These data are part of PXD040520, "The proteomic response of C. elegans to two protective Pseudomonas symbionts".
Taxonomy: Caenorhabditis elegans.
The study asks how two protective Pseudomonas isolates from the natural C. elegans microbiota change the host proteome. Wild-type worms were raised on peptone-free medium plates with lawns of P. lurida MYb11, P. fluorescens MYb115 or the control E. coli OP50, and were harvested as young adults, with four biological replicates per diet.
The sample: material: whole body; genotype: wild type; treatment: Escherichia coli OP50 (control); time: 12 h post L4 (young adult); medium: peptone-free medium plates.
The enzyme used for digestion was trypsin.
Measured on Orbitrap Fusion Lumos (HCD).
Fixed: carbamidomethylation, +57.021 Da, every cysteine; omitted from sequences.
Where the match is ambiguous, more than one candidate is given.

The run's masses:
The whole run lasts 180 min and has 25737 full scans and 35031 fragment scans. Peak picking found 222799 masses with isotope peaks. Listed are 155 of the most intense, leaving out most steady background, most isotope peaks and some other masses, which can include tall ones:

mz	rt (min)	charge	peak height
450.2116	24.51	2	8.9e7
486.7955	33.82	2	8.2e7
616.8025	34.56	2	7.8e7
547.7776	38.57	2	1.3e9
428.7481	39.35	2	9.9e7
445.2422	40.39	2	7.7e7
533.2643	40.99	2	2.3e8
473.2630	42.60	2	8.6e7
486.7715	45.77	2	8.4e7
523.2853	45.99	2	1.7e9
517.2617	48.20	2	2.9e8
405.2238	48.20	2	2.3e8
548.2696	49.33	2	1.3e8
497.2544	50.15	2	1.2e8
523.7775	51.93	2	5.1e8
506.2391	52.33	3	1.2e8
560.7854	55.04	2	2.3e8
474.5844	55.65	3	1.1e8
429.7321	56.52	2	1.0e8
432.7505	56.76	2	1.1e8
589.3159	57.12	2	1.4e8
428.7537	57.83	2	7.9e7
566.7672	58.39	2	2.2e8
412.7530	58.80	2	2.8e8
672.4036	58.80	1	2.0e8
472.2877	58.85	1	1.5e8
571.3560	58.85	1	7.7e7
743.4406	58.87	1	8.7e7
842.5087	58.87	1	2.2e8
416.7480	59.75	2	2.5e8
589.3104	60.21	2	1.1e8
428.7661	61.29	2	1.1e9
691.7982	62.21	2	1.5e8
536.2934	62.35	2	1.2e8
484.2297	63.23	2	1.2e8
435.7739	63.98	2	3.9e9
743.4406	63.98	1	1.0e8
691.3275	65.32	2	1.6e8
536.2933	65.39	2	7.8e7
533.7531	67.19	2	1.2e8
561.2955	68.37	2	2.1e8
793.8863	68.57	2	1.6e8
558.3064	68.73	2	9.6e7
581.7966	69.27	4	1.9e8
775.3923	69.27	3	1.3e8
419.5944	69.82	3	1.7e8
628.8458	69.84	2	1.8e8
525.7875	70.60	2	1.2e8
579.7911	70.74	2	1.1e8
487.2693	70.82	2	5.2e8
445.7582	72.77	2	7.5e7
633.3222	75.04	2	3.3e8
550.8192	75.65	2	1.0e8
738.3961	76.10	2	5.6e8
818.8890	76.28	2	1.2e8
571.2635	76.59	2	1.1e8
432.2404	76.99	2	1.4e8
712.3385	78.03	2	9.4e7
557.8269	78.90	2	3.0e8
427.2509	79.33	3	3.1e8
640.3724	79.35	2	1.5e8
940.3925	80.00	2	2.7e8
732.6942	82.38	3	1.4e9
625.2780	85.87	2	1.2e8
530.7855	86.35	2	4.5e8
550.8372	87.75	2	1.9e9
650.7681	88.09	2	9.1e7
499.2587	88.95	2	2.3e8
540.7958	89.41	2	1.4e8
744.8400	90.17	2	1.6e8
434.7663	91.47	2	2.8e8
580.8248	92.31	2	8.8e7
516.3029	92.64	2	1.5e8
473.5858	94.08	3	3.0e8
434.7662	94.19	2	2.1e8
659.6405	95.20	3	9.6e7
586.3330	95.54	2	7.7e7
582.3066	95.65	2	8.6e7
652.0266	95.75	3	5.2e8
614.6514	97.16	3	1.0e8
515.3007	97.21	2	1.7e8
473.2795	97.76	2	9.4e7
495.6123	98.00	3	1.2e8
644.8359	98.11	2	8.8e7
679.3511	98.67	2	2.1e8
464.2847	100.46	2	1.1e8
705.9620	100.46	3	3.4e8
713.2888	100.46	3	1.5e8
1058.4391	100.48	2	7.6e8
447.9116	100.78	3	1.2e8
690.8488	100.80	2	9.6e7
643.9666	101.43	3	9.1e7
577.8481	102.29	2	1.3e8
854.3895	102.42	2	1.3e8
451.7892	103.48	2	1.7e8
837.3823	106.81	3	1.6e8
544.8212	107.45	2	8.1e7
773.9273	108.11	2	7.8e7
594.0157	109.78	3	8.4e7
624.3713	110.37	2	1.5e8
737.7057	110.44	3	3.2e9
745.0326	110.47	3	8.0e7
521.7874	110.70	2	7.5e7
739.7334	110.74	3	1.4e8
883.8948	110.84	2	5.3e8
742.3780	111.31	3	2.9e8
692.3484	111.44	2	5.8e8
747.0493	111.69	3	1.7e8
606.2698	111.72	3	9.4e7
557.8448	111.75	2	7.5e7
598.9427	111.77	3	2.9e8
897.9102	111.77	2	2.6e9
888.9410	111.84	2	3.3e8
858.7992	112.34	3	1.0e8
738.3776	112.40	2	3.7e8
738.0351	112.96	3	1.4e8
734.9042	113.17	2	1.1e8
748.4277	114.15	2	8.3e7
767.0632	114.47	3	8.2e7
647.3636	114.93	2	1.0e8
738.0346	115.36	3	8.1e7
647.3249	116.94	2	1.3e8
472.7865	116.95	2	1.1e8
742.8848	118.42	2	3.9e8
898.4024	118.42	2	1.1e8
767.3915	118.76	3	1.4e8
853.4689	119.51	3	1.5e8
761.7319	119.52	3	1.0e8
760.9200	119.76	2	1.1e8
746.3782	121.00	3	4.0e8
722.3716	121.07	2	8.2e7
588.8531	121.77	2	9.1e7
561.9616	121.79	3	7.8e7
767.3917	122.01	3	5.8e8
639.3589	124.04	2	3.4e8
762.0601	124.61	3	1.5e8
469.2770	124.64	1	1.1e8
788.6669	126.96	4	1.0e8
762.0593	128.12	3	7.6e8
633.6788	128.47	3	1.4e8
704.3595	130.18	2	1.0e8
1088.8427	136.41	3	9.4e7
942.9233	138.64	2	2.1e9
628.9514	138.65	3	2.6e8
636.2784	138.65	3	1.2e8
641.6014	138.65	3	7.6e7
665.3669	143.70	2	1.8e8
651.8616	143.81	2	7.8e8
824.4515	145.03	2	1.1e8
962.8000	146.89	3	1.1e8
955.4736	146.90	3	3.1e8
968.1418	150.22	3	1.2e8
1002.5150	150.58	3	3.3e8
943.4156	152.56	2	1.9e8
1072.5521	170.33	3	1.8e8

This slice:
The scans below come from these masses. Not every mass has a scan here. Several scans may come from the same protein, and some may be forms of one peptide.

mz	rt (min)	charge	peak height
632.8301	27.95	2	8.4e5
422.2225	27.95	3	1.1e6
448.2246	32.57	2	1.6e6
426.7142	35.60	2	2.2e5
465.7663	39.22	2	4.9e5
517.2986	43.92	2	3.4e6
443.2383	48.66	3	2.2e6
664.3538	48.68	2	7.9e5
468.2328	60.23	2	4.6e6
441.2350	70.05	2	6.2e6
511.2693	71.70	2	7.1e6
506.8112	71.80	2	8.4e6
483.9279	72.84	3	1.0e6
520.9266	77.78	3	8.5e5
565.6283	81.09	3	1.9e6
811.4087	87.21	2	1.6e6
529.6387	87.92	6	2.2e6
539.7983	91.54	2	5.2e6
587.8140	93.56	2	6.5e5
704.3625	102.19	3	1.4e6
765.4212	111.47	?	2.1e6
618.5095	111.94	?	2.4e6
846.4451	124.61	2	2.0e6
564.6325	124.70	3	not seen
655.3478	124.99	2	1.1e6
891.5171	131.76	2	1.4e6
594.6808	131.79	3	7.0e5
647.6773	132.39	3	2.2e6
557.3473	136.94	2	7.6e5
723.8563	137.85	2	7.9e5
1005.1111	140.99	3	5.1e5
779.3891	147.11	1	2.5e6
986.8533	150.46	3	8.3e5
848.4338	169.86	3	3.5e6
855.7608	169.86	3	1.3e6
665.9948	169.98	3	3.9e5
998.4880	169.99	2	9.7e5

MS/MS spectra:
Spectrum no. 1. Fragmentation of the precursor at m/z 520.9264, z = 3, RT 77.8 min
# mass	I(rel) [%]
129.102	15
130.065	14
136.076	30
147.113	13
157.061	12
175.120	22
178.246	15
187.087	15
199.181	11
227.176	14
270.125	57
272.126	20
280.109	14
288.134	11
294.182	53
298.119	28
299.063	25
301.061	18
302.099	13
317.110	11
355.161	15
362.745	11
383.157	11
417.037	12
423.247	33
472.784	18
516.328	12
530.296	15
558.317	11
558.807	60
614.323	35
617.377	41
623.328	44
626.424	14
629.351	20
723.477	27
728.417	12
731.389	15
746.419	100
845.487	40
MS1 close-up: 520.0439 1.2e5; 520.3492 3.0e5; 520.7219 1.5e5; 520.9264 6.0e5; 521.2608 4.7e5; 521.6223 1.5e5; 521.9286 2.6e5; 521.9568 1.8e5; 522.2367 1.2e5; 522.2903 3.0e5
Marked peaks:
175.120 y1
516.328 y4
617.377 y5
746.419 y6
845.487 y7
423.247 y7++
472.784 y8++
530.296 y9++
558.807 y10++
623.328 y11++
614.323 y11-H2O++
298.119 b2-H2O
288.134 a2
272.126 internal GDV
302.099 internal EGD
Likeliest peptide: EWEGDVVETVNKR
Estimated confidence: very high

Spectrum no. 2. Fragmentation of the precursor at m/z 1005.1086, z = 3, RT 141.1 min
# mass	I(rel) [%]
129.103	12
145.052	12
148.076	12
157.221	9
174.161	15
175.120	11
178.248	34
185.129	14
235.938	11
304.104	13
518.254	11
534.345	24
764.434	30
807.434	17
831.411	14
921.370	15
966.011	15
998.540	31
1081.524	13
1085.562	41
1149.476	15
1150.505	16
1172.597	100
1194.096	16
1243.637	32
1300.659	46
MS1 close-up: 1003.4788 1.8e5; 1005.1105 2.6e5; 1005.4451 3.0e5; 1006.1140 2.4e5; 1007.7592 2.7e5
Marked peaks:
175.120 y1
534.345 y4
764.434 y6
998.540 y8
1085.562 y9
1172.597 y10
1243.637 y11
1300.659 y12
185.129 b2
921.370 b8
1149.476 b10
Likeliest peptide: IAACFDNEEVGSDSAM[+15.9949]GASSSFTEFVLR
Estimated confidence: high

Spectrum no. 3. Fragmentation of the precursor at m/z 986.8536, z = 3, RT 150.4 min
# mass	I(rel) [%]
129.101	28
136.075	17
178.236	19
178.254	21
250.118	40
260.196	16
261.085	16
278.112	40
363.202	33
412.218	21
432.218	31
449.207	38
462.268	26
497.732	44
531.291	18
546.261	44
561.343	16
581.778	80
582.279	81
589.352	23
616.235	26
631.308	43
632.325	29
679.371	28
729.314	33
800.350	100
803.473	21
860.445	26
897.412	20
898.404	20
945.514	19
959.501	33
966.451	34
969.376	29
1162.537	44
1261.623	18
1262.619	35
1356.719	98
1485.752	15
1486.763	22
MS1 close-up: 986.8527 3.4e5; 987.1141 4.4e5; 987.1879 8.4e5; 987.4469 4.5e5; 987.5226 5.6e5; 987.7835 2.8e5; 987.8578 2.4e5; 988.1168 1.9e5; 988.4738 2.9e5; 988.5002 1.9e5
Marked peaks:
260.196 y2
589.352 y5
945.514 y8
1356.719 y12
1485.752 y13
616.235 b5
729.314 b6
800.350 b7
897.412 b8
449.207 b8++
497.732 b9++
546.261 b10++
1162.537 b11
581.778 b11++
1261.623 b12
631.308 b12++
129.101 y1-H2O
363.202 internal APPP
412.218 internal PTNV
462.268 internal PPPAV
582.279 b11++ 13C
1486.763 y13 13C
Likeliest peptide: DESHFIAPPPAVVLEPTNVEQVSEILK
Estimated confidence: very high

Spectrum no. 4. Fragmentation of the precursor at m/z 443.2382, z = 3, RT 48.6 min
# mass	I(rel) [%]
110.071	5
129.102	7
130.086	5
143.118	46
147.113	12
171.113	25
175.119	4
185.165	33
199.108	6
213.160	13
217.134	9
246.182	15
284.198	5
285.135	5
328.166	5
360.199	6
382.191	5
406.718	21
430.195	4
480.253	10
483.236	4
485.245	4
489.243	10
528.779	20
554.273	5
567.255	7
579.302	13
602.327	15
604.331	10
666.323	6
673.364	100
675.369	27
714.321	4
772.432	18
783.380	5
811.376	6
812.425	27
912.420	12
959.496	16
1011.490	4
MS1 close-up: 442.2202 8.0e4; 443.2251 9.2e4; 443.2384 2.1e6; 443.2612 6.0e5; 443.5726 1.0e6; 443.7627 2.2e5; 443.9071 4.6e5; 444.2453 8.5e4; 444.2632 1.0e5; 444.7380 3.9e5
Marked peaks:
147.113 y1
246.182 y2
604.331 y5
675.369 y6
812.425 y7
406.718 y7++
959.496 y8
480.253 y8++
528.779 y9++
579.302 y10++
171.113 b2
129.102 y1-H2O
130.086 y1-NH3
143.118 a2
199.108 internal TP
285.135 internal FH
382.191 internal PFH
430.195 internal ATQE
483.236 internal TPFH
554.273 internal PFHAT
110.071 Imm-H
Likeliest peptide: AVTPFHATQEVK
Estimated confidence: very high

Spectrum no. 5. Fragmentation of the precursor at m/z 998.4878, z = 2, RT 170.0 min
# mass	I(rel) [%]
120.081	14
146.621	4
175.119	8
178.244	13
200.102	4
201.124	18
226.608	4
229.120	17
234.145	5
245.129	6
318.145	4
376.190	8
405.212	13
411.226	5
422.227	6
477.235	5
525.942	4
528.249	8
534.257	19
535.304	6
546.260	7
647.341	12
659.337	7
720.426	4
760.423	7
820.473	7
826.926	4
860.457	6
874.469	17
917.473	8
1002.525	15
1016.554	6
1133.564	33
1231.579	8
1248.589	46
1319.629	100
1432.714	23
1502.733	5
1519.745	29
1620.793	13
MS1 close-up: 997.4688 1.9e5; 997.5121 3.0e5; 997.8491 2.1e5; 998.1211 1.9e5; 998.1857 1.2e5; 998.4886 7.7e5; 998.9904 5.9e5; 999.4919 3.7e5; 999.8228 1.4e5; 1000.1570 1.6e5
Marked peaks:
175.119 y1
405.212 y3
534.257 y4
647.341 y5
760.423 y6
874.469 y7
1002.525 y8
1133.564 y9
1248.589 y10
1319.629 y11
1432.714 y12
1519.745 y13
1620.793 y14
229.120 b2
376.190 b3
477.235 b4
1231.579 y10-NH3
1502.733 y13-NH3
546.260 b5-H2O
659.337 b6-H2O
201.124 a2
120.081 Imm-F
Likeliest peptide: DLFTSIADMQNLLETER
Estimated confidence: very high

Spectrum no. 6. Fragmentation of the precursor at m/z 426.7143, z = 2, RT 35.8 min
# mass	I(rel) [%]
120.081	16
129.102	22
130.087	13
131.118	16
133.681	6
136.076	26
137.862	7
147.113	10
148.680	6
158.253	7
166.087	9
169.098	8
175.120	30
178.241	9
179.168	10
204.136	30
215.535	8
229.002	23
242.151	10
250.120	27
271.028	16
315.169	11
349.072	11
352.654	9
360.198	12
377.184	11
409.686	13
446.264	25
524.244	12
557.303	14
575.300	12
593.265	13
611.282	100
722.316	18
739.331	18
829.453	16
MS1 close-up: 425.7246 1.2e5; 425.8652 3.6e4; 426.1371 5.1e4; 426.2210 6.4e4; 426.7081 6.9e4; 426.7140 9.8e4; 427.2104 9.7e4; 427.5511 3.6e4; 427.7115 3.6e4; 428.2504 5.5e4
Marked peaks:
175.120 y1
377.184 y3
524.244 y4
611.282 y5
739.331 y6
242.151 b2
593.265 y5-H2O
722.316 y6-NH3
120.081 Imm-F
Likeliest peptide: IQSFSDR
Estimated confidence: very high

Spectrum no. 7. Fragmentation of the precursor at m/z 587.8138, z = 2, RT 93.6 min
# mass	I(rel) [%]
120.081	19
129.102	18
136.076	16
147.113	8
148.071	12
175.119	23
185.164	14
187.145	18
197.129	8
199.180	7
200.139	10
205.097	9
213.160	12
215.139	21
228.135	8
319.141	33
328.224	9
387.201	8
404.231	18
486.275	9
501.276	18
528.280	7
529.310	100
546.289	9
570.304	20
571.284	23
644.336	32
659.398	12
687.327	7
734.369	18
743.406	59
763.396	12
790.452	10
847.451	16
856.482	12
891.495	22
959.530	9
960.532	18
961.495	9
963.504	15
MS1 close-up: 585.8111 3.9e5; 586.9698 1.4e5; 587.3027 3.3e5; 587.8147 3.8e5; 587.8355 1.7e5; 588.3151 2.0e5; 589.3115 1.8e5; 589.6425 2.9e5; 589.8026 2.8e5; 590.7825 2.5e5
Marked peaks:
175.119 y1
529.310 y5
644.336 y6
743.406 y7
856.482 y8
205.097 b2
319.141 b3
185.164 internal IV-CO
197.129 internal PV
200.139 internal NI-CO
213.160 internal IV
228.135 internal NI
120.081 Imm-F
Likeliest peptide: FGNIVDPVTGR
Estimated confidence: very high

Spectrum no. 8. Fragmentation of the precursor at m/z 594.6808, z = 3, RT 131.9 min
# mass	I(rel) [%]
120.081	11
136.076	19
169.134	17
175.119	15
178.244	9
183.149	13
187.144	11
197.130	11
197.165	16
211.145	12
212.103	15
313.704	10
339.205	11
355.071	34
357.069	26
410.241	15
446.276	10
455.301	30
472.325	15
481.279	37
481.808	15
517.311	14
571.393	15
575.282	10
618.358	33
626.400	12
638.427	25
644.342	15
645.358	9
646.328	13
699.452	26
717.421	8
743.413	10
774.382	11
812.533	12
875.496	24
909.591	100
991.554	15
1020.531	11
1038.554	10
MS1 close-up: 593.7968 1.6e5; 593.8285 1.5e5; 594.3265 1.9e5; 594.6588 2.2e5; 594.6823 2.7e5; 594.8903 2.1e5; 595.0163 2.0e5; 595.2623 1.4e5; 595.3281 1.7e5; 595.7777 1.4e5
Marked peaks:
175.119 y1
472.325 y4
571.393 y5
699.452 y6
812.533 y7
909.591 y8
455.301 y8++
575.282 b5
646.328 b6
774.382 b7
339.205 internal PLQ
120.081 Imm-F
Likeliest peptide: QVAFEAQVPLQVVVVR
Estimated confidence: very high

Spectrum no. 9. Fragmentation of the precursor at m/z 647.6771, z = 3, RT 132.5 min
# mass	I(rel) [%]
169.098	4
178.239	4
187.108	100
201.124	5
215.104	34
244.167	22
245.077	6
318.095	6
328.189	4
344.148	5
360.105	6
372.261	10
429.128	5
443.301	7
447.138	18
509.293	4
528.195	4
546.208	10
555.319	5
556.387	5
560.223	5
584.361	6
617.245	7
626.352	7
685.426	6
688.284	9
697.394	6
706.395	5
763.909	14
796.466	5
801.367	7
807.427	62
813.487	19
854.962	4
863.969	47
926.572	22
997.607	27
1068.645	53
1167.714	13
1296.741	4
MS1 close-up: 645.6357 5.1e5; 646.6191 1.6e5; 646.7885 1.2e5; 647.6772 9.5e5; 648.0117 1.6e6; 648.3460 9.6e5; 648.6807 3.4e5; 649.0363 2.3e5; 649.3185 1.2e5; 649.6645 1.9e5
Marked peaks:
244.167 y2
372.261 y3
443.301 y4
556.387 y5
685.426 y6
813.487 y7
926.572 y8
997.607 y9
1068.645 y10
1167.714 y11
584.361 y11++
706.395 y13++
763.909 y14++
807.427 y15++
863.969 y16++
215.104 b2
328.189 b3
796.466 y7-NH3
697.394 y13-H2O++
854.962 y16-H2O++
187.108 a2
201.124 internal IS
245.077 internal DE
318.095 internal SDD
344.148 internal DEV
360.105 internal DDE
447.138 internal SDDE
Likeliest peptide: DVISDDEVAAIQELAKPK
Estimated confidence: very high

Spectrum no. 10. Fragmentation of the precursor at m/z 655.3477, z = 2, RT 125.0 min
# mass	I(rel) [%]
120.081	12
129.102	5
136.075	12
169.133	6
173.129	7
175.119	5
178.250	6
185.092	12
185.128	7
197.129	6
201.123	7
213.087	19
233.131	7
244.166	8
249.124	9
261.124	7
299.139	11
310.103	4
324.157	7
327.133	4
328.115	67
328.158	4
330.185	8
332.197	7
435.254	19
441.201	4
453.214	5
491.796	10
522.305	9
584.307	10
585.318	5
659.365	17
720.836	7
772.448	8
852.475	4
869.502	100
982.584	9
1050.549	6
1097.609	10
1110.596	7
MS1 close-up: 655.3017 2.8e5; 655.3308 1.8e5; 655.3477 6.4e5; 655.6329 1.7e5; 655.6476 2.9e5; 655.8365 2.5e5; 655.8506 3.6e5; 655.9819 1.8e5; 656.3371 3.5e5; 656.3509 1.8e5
Marked peaks:
175.119 y1
522.305 y4
659.365 y5
330.185 y5++
772.448 y6
869.502 y7
435.254 y7++
982.584 y8
491.796 y8++
1097.609 y9
213.087 b2
328.115 b3
441.201 b4
852.475 y7-NH3
310.103 b3-H2O
185.092 a2
173.129 internal SI-CO
201.123 internal SI
120.081 Imm-F
Likeliest peptide: [+26.0157]-DADLPLHFSIR
Estimated confidence: moderate

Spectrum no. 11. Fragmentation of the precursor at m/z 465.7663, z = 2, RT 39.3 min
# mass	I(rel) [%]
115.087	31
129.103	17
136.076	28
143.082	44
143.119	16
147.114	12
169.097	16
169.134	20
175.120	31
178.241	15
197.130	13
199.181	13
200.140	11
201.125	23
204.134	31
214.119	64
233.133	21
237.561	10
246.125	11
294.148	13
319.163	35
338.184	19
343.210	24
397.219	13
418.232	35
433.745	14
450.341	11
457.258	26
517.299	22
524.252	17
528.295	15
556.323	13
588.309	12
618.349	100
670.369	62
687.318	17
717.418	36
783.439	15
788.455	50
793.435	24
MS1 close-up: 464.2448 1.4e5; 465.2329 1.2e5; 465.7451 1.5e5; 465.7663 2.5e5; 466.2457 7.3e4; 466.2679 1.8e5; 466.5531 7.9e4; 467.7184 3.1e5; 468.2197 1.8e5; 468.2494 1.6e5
Marked peaks:
147.114 y1
204.134 y2
319.163 y3
418.232 y4
517.299 y5
618.349 y6
717.418 y7
788.455 y8
143.082 b2
214.119 b3
129.103 y1-H2O
115.087 a2
457.258 p-NH3++
201.125 internal VT
Likeliest peptide: AAAVTVVDGK
Estimated confidence: very high

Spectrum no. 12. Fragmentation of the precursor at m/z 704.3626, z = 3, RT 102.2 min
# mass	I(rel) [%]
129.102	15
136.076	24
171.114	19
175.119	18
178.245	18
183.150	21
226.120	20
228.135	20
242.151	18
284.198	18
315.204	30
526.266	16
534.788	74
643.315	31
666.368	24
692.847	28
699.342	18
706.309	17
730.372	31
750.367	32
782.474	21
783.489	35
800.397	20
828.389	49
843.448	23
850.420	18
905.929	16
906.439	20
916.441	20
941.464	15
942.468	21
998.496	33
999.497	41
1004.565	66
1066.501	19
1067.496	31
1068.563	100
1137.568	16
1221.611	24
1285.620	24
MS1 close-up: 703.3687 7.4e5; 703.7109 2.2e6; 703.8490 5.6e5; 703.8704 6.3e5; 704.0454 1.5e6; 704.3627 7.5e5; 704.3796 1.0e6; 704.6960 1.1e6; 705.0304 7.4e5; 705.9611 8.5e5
Marked peaks:
175.119 y1
730.372 y6
843.448 y7
1068.563 y9
534.788 y9++
1285.620 y11
643.315 y11++
692.847 y12++
750.367 y13++
850.420 y15++
999.497 y18++
171.114 b2
284.198 b3
666.368 y6-CH4SO
1004.565 y9-CH4SO
526.266 y9-NH3++
905.929 y16-NH3++
226.120 internal PQ
242.151 internal LQ
906.439 y16-NH3++ 13C
Likeliest peptide: LGLQTVDVGCPQLAM[+15.9949]HSIR
Estimated confidence: very high
Likely also present: RLDGEQEIGVETPIGTVPAK, charge 3, m/z 703.71; its peaks: y3 315.204, b6 699.342, b7 828.389, b9 998.496

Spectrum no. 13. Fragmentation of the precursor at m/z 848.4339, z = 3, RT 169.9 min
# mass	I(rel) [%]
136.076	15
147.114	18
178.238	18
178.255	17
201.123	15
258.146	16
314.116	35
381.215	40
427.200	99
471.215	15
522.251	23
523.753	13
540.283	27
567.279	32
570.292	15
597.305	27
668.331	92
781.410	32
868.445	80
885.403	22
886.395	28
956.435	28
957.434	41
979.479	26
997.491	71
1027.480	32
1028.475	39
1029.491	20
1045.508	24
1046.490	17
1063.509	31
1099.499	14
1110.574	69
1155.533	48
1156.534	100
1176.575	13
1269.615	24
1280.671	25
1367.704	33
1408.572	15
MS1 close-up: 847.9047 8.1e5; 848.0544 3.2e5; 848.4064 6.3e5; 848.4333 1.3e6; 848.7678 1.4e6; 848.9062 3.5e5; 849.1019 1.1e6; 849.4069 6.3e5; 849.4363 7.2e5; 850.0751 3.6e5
Marked peaks:
147.114 y1
381.215 y3
567.279 y5
668.331 y6
781.410 y7
868.445 y8
997.491 y9
1110.574 y10
1280.671 y12
1367.704 y13
471.215 b4
570.292 b5
1063.509 b10
1176.575 b11
979.479 y9-H2O
1045.508 b10-H2O
1046.490 b10-NH3
201.123 a2
258.146 internal VGT
136.076 Imm-Y
Likeliest peptide: LDNQVGTYTAISGLLESLTGESFK
Estimated confidence: very high

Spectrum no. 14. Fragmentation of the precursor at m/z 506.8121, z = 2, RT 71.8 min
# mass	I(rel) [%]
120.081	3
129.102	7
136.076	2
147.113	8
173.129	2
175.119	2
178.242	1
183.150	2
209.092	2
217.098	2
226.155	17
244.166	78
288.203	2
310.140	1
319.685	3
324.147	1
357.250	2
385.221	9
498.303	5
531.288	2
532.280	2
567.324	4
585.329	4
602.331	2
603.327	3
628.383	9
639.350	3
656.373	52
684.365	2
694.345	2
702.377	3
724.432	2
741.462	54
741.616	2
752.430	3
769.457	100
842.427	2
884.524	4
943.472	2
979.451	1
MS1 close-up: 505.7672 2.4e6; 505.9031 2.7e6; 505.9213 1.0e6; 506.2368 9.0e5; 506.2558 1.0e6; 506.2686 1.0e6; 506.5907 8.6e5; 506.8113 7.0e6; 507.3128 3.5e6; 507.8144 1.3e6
Marked peaks:
147.113 y1
244.166 y2
357.250 y3
385.221 b3
498.303 b4
656.373 b6
769.457 b7
129.102 y1-H2O
226.155 y2-H2O
567.324 b5-H2O
639.350 b6-NH3
319.685 b6-H2O++
752.430 b7-NH3
741.462 a7
Likeliest peptide: RLDISALPK
Estimated confidence: very high

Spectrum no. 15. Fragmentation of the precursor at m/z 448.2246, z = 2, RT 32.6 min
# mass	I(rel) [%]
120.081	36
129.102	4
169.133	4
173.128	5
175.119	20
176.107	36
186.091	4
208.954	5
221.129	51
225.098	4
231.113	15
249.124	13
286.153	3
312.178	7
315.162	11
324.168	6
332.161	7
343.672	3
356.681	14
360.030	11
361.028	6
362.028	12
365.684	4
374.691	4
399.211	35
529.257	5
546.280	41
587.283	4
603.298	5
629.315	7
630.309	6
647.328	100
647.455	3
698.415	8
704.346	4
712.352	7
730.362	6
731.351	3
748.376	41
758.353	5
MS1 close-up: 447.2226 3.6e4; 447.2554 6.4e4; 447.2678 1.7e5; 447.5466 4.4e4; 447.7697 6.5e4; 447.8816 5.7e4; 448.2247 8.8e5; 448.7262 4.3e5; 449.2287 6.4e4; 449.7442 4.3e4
Marked peaks:
175.119 y1
312.178 y2
399.211 y3
546.280 y4
647.328 y5
324.168 y5++
748.376 y6
374.691 y6++
249.124 b2
529.257 y4-NH3
629.315 y5-H2O
315.162 y5-H2O++
730.362 y6-H2O
731.351 y6-NH3
365.684 y6-H2O++
231.113 b2-H2O
332.161 b3-H2O
221.129 a2
225.098 internal SH
120.081 Imm-F
Likeliest peptide: FTTFSHR
Estimated confidence: very high

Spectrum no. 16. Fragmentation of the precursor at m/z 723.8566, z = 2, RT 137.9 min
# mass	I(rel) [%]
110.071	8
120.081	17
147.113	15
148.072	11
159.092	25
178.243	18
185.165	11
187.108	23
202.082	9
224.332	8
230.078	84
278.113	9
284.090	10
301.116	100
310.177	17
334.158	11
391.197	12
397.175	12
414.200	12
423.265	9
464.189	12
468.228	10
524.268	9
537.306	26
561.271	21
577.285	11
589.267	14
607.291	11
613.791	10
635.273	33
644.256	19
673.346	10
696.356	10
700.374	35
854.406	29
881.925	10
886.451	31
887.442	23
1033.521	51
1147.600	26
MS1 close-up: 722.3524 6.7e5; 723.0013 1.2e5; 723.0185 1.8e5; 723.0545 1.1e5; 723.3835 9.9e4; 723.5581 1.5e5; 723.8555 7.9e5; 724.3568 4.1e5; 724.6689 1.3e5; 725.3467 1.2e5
Marked peaks:
147.113 y1
310.177 y2
423.265 y3
537.306 y4
700.374 y5
886.451 y6
1033.521 y7
230.078 b2
301.116 b3
414.200 b4
561.271 b5
284.090 b3-NH3
397.175 b4-NH3
202.082 a2
278.113 internal YN
334.158 internal FW
391.197 internal YNL
120.081 Imm-F
159.092 Imm-W
Likeliest peptide: NDALFWYNLYK
Estimated confidence: very high

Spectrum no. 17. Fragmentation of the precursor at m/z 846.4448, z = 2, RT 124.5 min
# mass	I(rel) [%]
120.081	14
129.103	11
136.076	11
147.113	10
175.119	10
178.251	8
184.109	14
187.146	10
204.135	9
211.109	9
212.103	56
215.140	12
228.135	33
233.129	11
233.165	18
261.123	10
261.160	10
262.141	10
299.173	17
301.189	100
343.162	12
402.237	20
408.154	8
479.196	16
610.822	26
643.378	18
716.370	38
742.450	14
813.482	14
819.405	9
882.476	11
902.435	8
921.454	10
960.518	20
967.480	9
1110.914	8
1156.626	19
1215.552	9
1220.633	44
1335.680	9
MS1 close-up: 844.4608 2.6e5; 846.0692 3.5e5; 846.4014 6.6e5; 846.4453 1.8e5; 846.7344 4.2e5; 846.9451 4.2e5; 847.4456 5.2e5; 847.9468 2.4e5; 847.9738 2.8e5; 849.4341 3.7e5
Marked peaks:
147.113 y1
204.135 y2
301.189 y3
402.237 y4
643.378 y7
742.450 y8
813.482 y9
960.518 y10
1220.633 y12
610.822 y12++
716.370 y14++
261.160 b2
129.103 y1-H2O
233.165 a2
184.109 internal PN-CO
187.146 internal LT-CO
212.103 internal PN
215.140 internal LT
228.135 internal VAG
233.129 internal PY-CO
261.123 internal PY
299.173 internal AVAG
479.196 internal PYM[+15.9949]A
120.081 Imm-F
136.076 Imm-Y
Likeliest peptide: IFPNPYM[+15.9949]AVAGLTPGK
Estimated confidence: very high

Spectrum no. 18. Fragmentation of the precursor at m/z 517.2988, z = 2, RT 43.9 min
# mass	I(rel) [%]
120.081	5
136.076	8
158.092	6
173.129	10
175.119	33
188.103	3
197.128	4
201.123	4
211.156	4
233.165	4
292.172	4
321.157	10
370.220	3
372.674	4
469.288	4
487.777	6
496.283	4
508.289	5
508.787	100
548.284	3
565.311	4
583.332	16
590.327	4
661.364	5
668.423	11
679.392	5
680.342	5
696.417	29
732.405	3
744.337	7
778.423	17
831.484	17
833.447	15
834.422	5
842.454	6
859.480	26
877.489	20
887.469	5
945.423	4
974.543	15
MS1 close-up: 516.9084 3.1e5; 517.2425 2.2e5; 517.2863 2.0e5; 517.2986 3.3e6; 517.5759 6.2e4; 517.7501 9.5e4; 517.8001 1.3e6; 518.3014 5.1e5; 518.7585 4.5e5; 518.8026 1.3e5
Marked peaks:
175.119 y1
565.311 y4
778.423 y6
877.489 y7
370.220 b3
469.288 b4
583.332 b5
292.172 b5++
696.417 b6
859.480 b7
158.092 y1-NH3
321.157 y2-NH3
548.284 y4-NH3
679.392 b6-NH3
842.454 b7-NH3
668.423 a6
831.484 a7
508.289 p-H2O++
508.787 p-NH3++
136.076 Imm-Y
Likeliest peptide: RVNVNLYR
Estimated confidence: very high

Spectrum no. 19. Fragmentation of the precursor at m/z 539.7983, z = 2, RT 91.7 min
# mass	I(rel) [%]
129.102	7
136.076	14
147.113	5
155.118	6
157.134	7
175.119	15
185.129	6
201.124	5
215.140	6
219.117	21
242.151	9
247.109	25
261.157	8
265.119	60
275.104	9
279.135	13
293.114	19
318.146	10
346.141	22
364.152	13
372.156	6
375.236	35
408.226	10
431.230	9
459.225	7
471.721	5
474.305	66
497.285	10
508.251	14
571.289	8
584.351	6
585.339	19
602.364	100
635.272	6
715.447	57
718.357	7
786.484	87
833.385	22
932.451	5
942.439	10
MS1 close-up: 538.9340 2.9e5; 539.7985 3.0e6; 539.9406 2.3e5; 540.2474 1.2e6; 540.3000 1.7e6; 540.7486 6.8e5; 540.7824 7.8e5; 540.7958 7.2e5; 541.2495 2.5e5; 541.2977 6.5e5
Marked peaks:
175.119 y1
375.236 y3
474.305 y4
602.364 y5
715.447 y6
786.484 y7
293.114 b2
364.152 b3
584.351 y5-H2O
585.339 y5-NH3
275.104 b2-H2O
346.141 b3-H2O
459.225 b4-H2O
265.119 a2
157.134 internal AL-CO
185.129 internal AL
201.124 internal SI
242.151 internal LQ
136.076 Imm-Y
Likeliest peptide: EYALQVSIR
Estimated confidence: very high
Likely also present: M[+15.9949]VDFYFNK, charge 2, m/z 540.25; its peaks: y1 147.113, y2 261.157, y3 408.226, y4 571.289, y5 718.357, y6 833.385, y7 932.451

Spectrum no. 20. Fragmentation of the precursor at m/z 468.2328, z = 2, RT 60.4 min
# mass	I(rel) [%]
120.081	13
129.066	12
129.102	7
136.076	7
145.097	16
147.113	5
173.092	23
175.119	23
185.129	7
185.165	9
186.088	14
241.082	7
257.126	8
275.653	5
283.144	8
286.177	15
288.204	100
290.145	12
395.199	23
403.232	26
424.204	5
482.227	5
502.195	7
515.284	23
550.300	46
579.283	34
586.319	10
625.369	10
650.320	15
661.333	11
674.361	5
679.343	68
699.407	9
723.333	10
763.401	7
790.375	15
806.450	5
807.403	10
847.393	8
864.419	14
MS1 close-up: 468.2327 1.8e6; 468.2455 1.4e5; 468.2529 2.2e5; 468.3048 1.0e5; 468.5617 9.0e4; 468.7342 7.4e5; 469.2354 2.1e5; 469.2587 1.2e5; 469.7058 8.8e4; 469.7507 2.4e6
Marked peaks:
175.119 y1
288.204 y2
403.232 y3
550.300 y4
275.653 y4++
679.343 y5
807.403 y6
864.419 y7
129.066 b2
257.126 b3
661.333 y5-H2O
790.375 y6-NH3
395.199 y6-H2O++
847.393 y7-NH3
424.204 y7-NH3++
186.088 internal GQ
120.081 Imm-F
Likeliest peptide: AGQEFDLR
Estimated confidence: very high

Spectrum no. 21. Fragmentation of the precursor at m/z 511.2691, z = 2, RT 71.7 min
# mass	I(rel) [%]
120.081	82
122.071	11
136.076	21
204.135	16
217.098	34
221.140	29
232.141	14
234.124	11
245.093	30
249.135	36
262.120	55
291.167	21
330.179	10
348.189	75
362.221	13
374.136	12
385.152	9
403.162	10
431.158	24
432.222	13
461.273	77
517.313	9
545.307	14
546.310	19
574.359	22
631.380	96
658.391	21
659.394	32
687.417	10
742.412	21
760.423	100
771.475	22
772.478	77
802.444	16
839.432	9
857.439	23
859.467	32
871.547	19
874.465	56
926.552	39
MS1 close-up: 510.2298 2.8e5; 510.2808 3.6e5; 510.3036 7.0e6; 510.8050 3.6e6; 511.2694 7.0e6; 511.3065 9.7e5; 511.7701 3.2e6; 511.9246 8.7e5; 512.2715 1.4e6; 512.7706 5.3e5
Marked peaks:
204.135 y2
291.167 y3
348.189 y4
461.273 y5
574.359 y6
631.380 y7
760.423 y8
874.465 y9
262.120 b2
330.179 y4-H2O
742.412 y8-H2O
857.439 y9-NH3
245.093 b2-NH3
374.136 b3-NH3
431.158 b4-NH3
234.124 a2
120.081 Imm-F
Likeliest peptide: FNEGLLGSGK
Estimated confidence: very high

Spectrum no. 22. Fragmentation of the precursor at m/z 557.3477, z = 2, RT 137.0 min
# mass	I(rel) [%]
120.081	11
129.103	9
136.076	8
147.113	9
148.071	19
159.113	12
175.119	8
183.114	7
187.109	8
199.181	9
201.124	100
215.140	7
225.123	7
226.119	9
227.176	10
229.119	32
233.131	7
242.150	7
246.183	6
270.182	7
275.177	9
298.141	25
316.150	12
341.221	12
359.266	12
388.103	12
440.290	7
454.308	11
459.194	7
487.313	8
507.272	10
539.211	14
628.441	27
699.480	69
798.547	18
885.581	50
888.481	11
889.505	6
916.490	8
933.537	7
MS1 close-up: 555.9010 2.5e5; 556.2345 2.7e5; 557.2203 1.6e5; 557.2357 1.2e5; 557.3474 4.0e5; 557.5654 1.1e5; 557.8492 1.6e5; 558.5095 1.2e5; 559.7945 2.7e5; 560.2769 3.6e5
Marked peaks:
147.113 y1
246.183 y2
359.266 y3
628.441 y6
699.480 y7
798.547 y8
885.581 y9
229.119 b2
316.150 b3
129.103 y1-H2O
298.141 b3-H2O
201.124 a2
159.113 internal SV-CO
187.109 internal SV
242.150 internal AGL
270.182 internal GLV
341.221 internal VAGL
Likeliest peptide: DLSVAGLVIVK
Estimated confidence: very high

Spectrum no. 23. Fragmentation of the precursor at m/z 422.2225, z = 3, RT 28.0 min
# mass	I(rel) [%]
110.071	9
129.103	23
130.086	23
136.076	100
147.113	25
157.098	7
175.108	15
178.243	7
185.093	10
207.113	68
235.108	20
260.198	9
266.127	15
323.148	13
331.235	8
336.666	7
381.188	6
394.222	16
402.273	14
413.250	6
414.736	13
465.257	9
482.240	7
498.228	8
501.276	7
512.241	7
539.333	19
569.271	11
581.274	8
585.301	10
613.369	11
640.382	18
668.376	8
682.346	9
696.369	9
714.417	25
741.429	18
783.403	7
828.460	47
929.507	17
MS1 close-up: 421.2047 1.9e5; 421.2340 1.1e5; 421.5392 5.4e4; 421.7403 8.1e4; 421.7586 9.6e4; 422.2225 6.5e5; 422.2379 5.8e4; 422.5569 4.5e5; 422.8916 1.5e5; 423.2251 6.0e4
Marked peaks:
147.113 y1
260.198 y2
331.235 y3
402.273 y4
539.333 y5
640.382 y6
741.429 y7
828.460 y8
414.736 y8++
929.507 y9
465.257 y9++
235.108 b2
129.103 y1-H2O
130.086 y1-NH3
207.113 a2
381.188 internal THAA
110.071 Imm-H
136.076 Imm-Y
Likeliest peptide: YATTSTTHAALK
Estimated confidence: very high

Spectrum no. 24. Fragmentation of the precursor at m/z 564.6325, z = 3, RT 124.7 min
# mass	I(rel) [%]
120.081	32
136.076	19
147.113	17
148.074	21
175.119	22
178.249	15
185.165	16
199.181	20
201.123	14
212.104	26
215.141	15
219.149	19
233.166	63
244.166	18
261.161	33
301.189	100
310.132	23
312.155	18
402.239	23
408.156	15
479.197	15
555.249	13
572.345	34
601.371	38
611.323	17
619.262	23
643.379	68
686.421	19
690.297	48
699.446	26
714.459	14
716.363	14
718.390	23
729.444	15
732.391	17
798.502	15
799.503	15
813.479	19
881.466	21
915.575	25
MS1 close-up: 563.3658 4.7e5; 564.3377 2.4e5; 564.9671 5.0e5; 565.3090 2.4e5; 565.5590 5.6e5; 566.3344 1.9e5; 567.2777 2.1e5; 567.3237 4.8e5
The same neutral mass as scan 17, in a different charge state and at about the same time. The peaks in common include scan 17's b2, y1, y3, y4, y7, y9 and y14++.
Marked peaks:
147.113 y1
301.189 y3
402.239 y4
572.345 y6
643.379 y7
813.479 y9
716.363 y14++
261.161 b2
233.166 a2
212.104 internal PN
215.141 internal LT
479.197 internal PYM[+15.9949]A
690.297 internal PNPYM[+15.9949]A
120.081 Imm-F
136.076 Imm-Y
Likeliest peptide: IFPNPYM[+15.9949]AVAGLTPGK
Estimated confidence: high

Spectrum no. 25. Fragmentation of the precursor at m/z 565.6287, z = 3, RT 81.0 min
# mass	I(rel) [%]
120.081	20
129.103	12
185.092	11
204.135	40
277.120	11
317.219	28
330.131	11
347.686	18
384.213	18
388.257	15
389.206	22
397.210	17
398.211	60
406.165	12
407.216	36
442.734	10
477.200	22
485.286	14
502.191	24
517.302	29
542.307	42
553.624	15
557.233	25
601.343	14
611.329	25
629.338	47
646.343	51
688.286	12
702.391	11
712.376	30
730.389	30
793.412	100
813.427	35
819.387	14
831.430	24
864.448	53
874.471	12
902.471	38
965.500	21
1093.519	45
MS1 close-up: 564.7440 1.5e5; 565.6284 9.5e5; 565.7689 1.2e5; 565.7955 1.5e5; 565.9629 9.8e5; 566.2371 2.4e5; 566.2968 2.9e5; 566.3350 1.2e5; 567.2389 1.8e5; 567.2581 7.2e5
Marked peaks:
204.135 y2
317.219 y3
388.257 y4
517.302 y5
646.343 y6
793.412 y7
397.210 y7++
864.448 y8
965.500 y9
485.286 b5
542.307 b6
629.338 b7
730.389 b8
831.430 b9
902.471 b10
129.103 y1-H2O
611.329 b7-H2O
712.376 b8-H2O
813.427 b9-H2O
407.216 b9-H2O++
442.734 b10-H2O++
601.343 a7
702.391 a8
277.120 internal FE
330.131 internal EEA
406.165 internal FEE
477.200 internal AFEE
120.081 Imm-F
Likeliest peptide: RLSAGGSTTAFEEAIGK
Estimated confidence: very high

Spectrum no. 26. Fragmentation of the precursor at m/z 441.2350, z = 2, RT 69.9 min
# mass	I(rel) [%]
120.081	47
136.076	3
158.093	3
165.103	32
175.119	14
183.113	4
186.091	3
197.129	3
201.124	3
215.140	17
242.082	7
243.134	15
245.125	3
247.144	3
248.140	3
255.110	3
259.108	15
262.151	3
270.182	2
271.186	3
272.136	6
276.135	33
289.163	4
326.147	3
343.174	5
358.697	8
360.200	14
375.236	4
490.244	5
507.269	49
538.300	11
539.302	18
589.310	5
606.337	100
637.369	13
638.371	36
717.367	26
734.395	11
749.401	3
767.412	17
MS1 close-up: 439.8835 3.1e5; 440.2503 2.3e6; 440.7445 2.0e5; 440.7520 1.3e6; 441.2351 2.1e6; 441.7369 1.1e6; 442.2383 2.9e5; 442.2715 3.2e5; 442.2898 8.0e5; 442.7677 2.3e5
Marked peaks:
175.119 y1
289.163 y2
360.200 y3
507.269 y4
606.337 y5
734.395 y6
276.135 b2
158.093 y1-NH3
272.136 y2-NH3
343.174 y3-NH3
490.244 y4-NH3
589.310 y5-NH3
717.367 y6-NH3
259.108 b2-NH3
248.140 a2
247.144 internal VF
120.081 Imm-F
Likeliest peptide: FQVFANR
Estimated confidence: very high

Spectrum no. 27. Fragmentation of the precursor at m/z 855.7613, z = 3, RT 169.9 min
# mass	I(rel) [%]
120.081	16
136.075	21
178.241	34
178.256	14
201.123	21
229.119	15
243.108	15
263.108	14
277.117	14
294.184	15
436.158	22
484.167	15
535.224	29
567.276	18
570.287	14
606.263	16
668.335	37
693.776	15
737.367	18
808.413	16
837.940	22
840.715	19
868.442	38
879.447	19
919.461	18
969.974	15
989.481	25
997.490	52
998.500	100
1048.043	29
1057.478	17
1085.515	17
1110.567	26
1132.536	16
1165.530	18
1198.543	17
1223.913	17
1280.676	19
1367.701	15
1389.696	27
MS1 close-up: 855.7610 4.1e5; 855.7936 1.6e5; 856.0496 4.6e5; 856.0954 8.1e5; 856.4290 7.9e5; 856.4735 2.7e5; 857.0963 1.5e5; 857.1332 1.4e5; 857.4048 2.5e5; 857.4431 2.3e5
Marked peaks: nothing assigned
Likeliest peptide: unknown

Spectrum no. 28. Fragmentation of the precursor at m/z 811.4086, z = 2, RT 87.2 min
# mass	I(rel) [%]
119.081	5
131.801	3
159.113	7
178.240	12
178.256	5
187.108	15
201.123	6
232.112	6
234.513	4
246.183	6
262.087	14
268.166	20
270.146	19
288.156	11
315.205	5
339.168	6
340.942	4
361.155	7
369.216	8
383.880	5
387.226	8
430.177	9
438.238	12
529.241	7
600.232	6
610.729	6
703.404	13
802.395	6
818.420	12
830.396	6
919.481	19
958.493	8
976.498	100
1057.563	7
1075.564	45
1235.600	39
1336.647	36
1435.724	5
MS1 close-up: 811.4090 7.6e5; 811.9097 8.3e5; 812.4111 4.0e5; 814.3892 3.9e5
Marked peaks:
246.183 y2
703.404 y6
919.481 y8
976.498 y9
1075.564 y10
1235.600 y11
1336.647 y12
1435.724 y13
187.108 b2
387.226 b4
958.493 y9-H2O
1057.563 y10-H2O
268.166 b3-H2O
369.216 b4-H2O
529.241 b5-H2O
159.113 a2
201.123 internal VT
262.087 internal TC
270.146 internal SVT-H2O
288.156 internal SVT
361.155 internal VTC
Likeliest peptide: VSVTCVGTDTQDIVK
Estimated confidence: very high

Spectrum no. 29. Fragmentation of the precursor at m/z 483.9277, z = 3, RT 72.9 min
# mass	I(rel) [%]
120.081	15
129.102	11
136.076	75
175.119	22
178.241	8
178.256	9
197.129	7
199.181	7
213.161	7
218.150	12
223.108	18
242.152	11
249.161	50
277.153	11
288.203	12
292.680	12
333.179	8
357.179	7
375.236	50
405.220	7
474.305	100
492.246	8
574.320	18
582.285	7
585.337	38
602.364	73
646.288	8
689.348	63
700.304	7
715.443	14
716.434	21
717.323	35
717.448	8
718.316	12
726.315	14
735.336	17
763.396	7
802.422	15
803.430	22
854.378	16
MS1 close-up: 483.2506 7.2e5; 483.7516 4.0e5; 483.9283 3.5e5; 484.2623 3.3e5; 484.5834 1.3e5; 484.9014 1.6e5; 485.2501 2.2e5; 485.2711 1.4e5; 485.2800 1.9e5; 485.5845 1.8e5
Compared with scan 19, this peptide measures about 371.18 Da heavier. The peaks in common include scan 19's y1, y3, y4, y5 and y6. Shifted by that mass: that scan's b3 to 735.336 (b6 here).
Marked peaks:
175.119 y1
288.203 y2
375.236 y3
474.305 y4
602.364 y5
715.443 y6
735.336 b6
585.337 y5-NH3
292.680 y5-H2O++
646.288 b5-H2O
717.323 b6-H2O
242.152 internal LQ
492.246 internal KEYA
136.076 Imm-Y
Likeliest peptide: ENKEYALQVSIR
Estimated confidence: very high

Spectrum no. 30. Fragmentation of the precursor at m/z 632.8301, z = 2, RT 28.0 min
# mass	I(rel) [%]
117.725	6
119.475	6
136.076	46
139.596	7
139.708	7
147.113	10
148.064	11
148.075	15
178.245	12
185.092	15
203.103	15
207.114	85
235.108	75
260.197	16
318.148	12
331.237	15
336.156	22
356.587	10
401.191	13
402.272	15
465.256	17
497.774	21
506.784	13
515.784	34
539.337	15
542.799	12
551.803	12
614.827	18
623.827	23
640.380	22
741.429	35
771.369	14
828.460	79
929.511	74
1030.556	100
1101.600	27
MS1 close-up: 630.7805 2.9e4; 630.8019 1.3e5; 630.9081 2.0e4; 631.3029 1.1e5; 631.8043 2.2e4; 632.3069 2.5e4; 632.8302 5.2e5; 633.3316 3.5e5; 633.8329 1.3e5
The same neutral mass as scan 23, in a different charge state and at about the same time. The peaks in common include scan 23's y3, y4, y5, y6, y7, y8, y9 and y9++.
Marked peaks:
147.113 y1
260.197 y2
331.237 y3
402.272 y4
539.337 y5
640.380 y6
741.429 y7
828.460 y8
929.511 y9
465.256 y9++
1030.556 y10
515.784 y10++
1101.600 y11
235.108 b2
336.156 b3
506.784 y10-H2O++
318.148 b3-H2O
207.114 a2
623.827 p-H2O++
185.092 internal TT-H2O
203.103 internal TT
136.076 Imm-Y
Likeliest peptide: YATTSTTHAALK
Estimated confidence: very high

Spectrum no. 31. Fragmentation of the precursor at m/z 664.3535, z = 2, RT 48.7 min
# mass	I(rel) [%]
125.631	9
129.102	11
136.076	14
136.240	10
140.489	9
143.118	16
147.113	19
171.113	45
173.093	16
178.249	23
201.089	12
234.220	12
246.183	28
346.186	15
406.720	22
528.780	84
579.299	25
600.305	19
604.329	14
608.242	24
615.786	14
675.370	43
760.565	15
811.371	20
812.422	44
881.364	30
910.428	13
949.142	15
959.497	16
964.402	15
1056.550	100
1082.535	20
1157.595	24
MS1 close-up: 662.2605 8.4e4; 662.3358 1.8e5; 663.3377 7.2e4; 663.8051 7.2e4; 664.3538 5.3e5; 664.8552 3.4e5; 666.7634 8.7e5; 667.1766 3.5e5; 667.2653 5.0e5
The same neutral mass as scan 4, in a different charge state and at about the same time. Shared peaks include that scan's y2, y5, y6, y7, y7++, y8, y9++ and y10++.
Marked peaks:
147.113 y1
246.183 y2
604.329 y5
675.370 y6
812.422 y7
406.720 y7++
959.497 y8
1056.550 y9
528.780 y9++
1157.595 y10
579.299 y10++
171.113 b2
1082.535 b10
129.102 y1-H2O
143.118 a2
173.093 internal AT
Likeliest peptide: AVTPFHATQEVK
Estimated confidence: very high

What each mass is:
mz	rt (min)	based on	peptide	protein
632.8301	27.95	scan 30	YATTSTTHAALK	dnpp-1
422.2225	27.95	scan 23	YATTSTTHAALK	dnpp-1
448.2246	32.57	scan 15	FTTFSHR	lec-5
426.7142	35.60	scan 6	IQSFSDR	D-lactate dehydrogenase (cytochrome) (Q8I4K2)
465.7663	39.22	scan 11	AAAVTVVDGK	pes-8
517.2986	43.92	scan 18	RVNVNLYR	lec-5
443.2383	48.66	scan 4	AVTPFHATQEVK	dnpp-1
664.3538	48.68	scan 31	AVTPFHATQEVK	dnpp-1
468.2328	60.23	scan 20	AGQEFDLR	lec-5
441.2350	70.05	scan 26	FQVFANR	lec-5
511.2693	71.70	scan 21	FNEGLLGSGK	lec-5
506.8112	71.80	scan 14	RLDISALPK	lec-5
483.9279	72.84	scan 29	ENKEYALQVSIR	lec-5
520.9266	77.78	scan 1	EWEGDVVETVNKR	dpy-18
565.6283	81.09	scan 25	RLSAGGSTTAFEEAIGK	dnpp-1
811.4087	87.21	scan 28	VSVTCVGTDTQDIVK	pes-8
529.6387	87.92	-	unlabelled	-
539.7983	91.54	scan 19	EYALQVSIR	lec-5
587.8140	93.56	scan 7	FGNIVDPVTGR	mrps-17
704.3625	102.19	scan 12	LGLQTVDVGCPQLAM[+15.9949]HSIR	dnpp-1
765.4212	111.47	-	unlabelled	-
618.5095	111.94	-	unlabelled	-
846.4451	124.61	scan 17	IFPNPYM[+15.9949]AVAGLTPGK	lec-5
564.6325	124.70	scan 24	IFPNPYM[+15.9949]AVAGLTPGK	lec-5
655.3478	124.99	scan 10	[+26.0157]-DADLPLHFSIR (uncertain)	lec-5, if the peptide is right
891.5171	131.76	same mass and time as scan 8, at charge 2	QVAFEAQVPLQVVVVR	dnpp-1
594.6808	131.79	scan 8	QVAFEAQVPLQVVVVR	dnpp-1
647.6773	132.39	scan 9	DVISDDEVAAIQELAKPK	dpy-18
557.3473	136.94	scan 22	DLSVAGLVIVK	dnpp-1
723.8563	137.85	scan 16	NDALFWYNLYK	dpy-18
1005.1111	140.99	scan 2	IAACFDNEEVGSDSAM[+15.9949]GASSSFTEFVLR	dnpp-1
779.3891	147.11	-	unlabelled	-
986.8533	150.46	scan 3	DESHFIAPPPAVVLEPTNVEQVSEILK	D-lactate dehydrogenase (cytochrome) (Q8I4K2)
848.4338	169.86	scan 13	LDNQVGTYTAISGLLESLTGESFK	dnpp-1
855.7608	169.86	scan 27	unlabelled	-
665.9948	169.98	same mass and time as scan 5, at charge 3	DLFTSIADMQNLLETER	dpy-18
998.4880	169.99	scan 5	DLFTSIADMQNLLETER	dpy-18

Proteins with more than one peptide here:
- Scans 1, 5, 9 and 16: 4 peptides of Prolyl 4-hydroxylase subunit alpha-1 (dpy-18, Q10576). These scans cover residues 17-33, 335-352, 381-393 and 473-483 of its 559 residues.
- Scans 2, 4, 8, 12, 13, 22, 23, 25, 30 and 31: 8 peptides of Aspartyl aminopeptidase (dnpp-1, Q19087). These scans cover residues 26-37, 131-141, 262-285, 292-336, 378-405 and 422-440 of its 470 residues.
- Scans 3 and 6: 2 peptides of D-lactate dehydrogenase (cytochrome) (CELE_F32D8.12, Q8I4K2). These scans cover residues 43-69 and 408-414 of its 474 residues.
- Scans 11 and 28: 2 peptides of Patterned Expression Site (pes-8, A0A4V0INE6). These scans cover residues 260-269 and 278-292 of its 464 residues.
- Scans 14, 15, 17, 18, 19, 20, 21, 24, 26 and 29: 9 peptides of Galectin (lec-5, G5EFI4). These scans cover residues 91-100, 124-131, 139-145, 181-205, 208-227 and 280-286 of its 314 residues. Scan 10 may belong here too.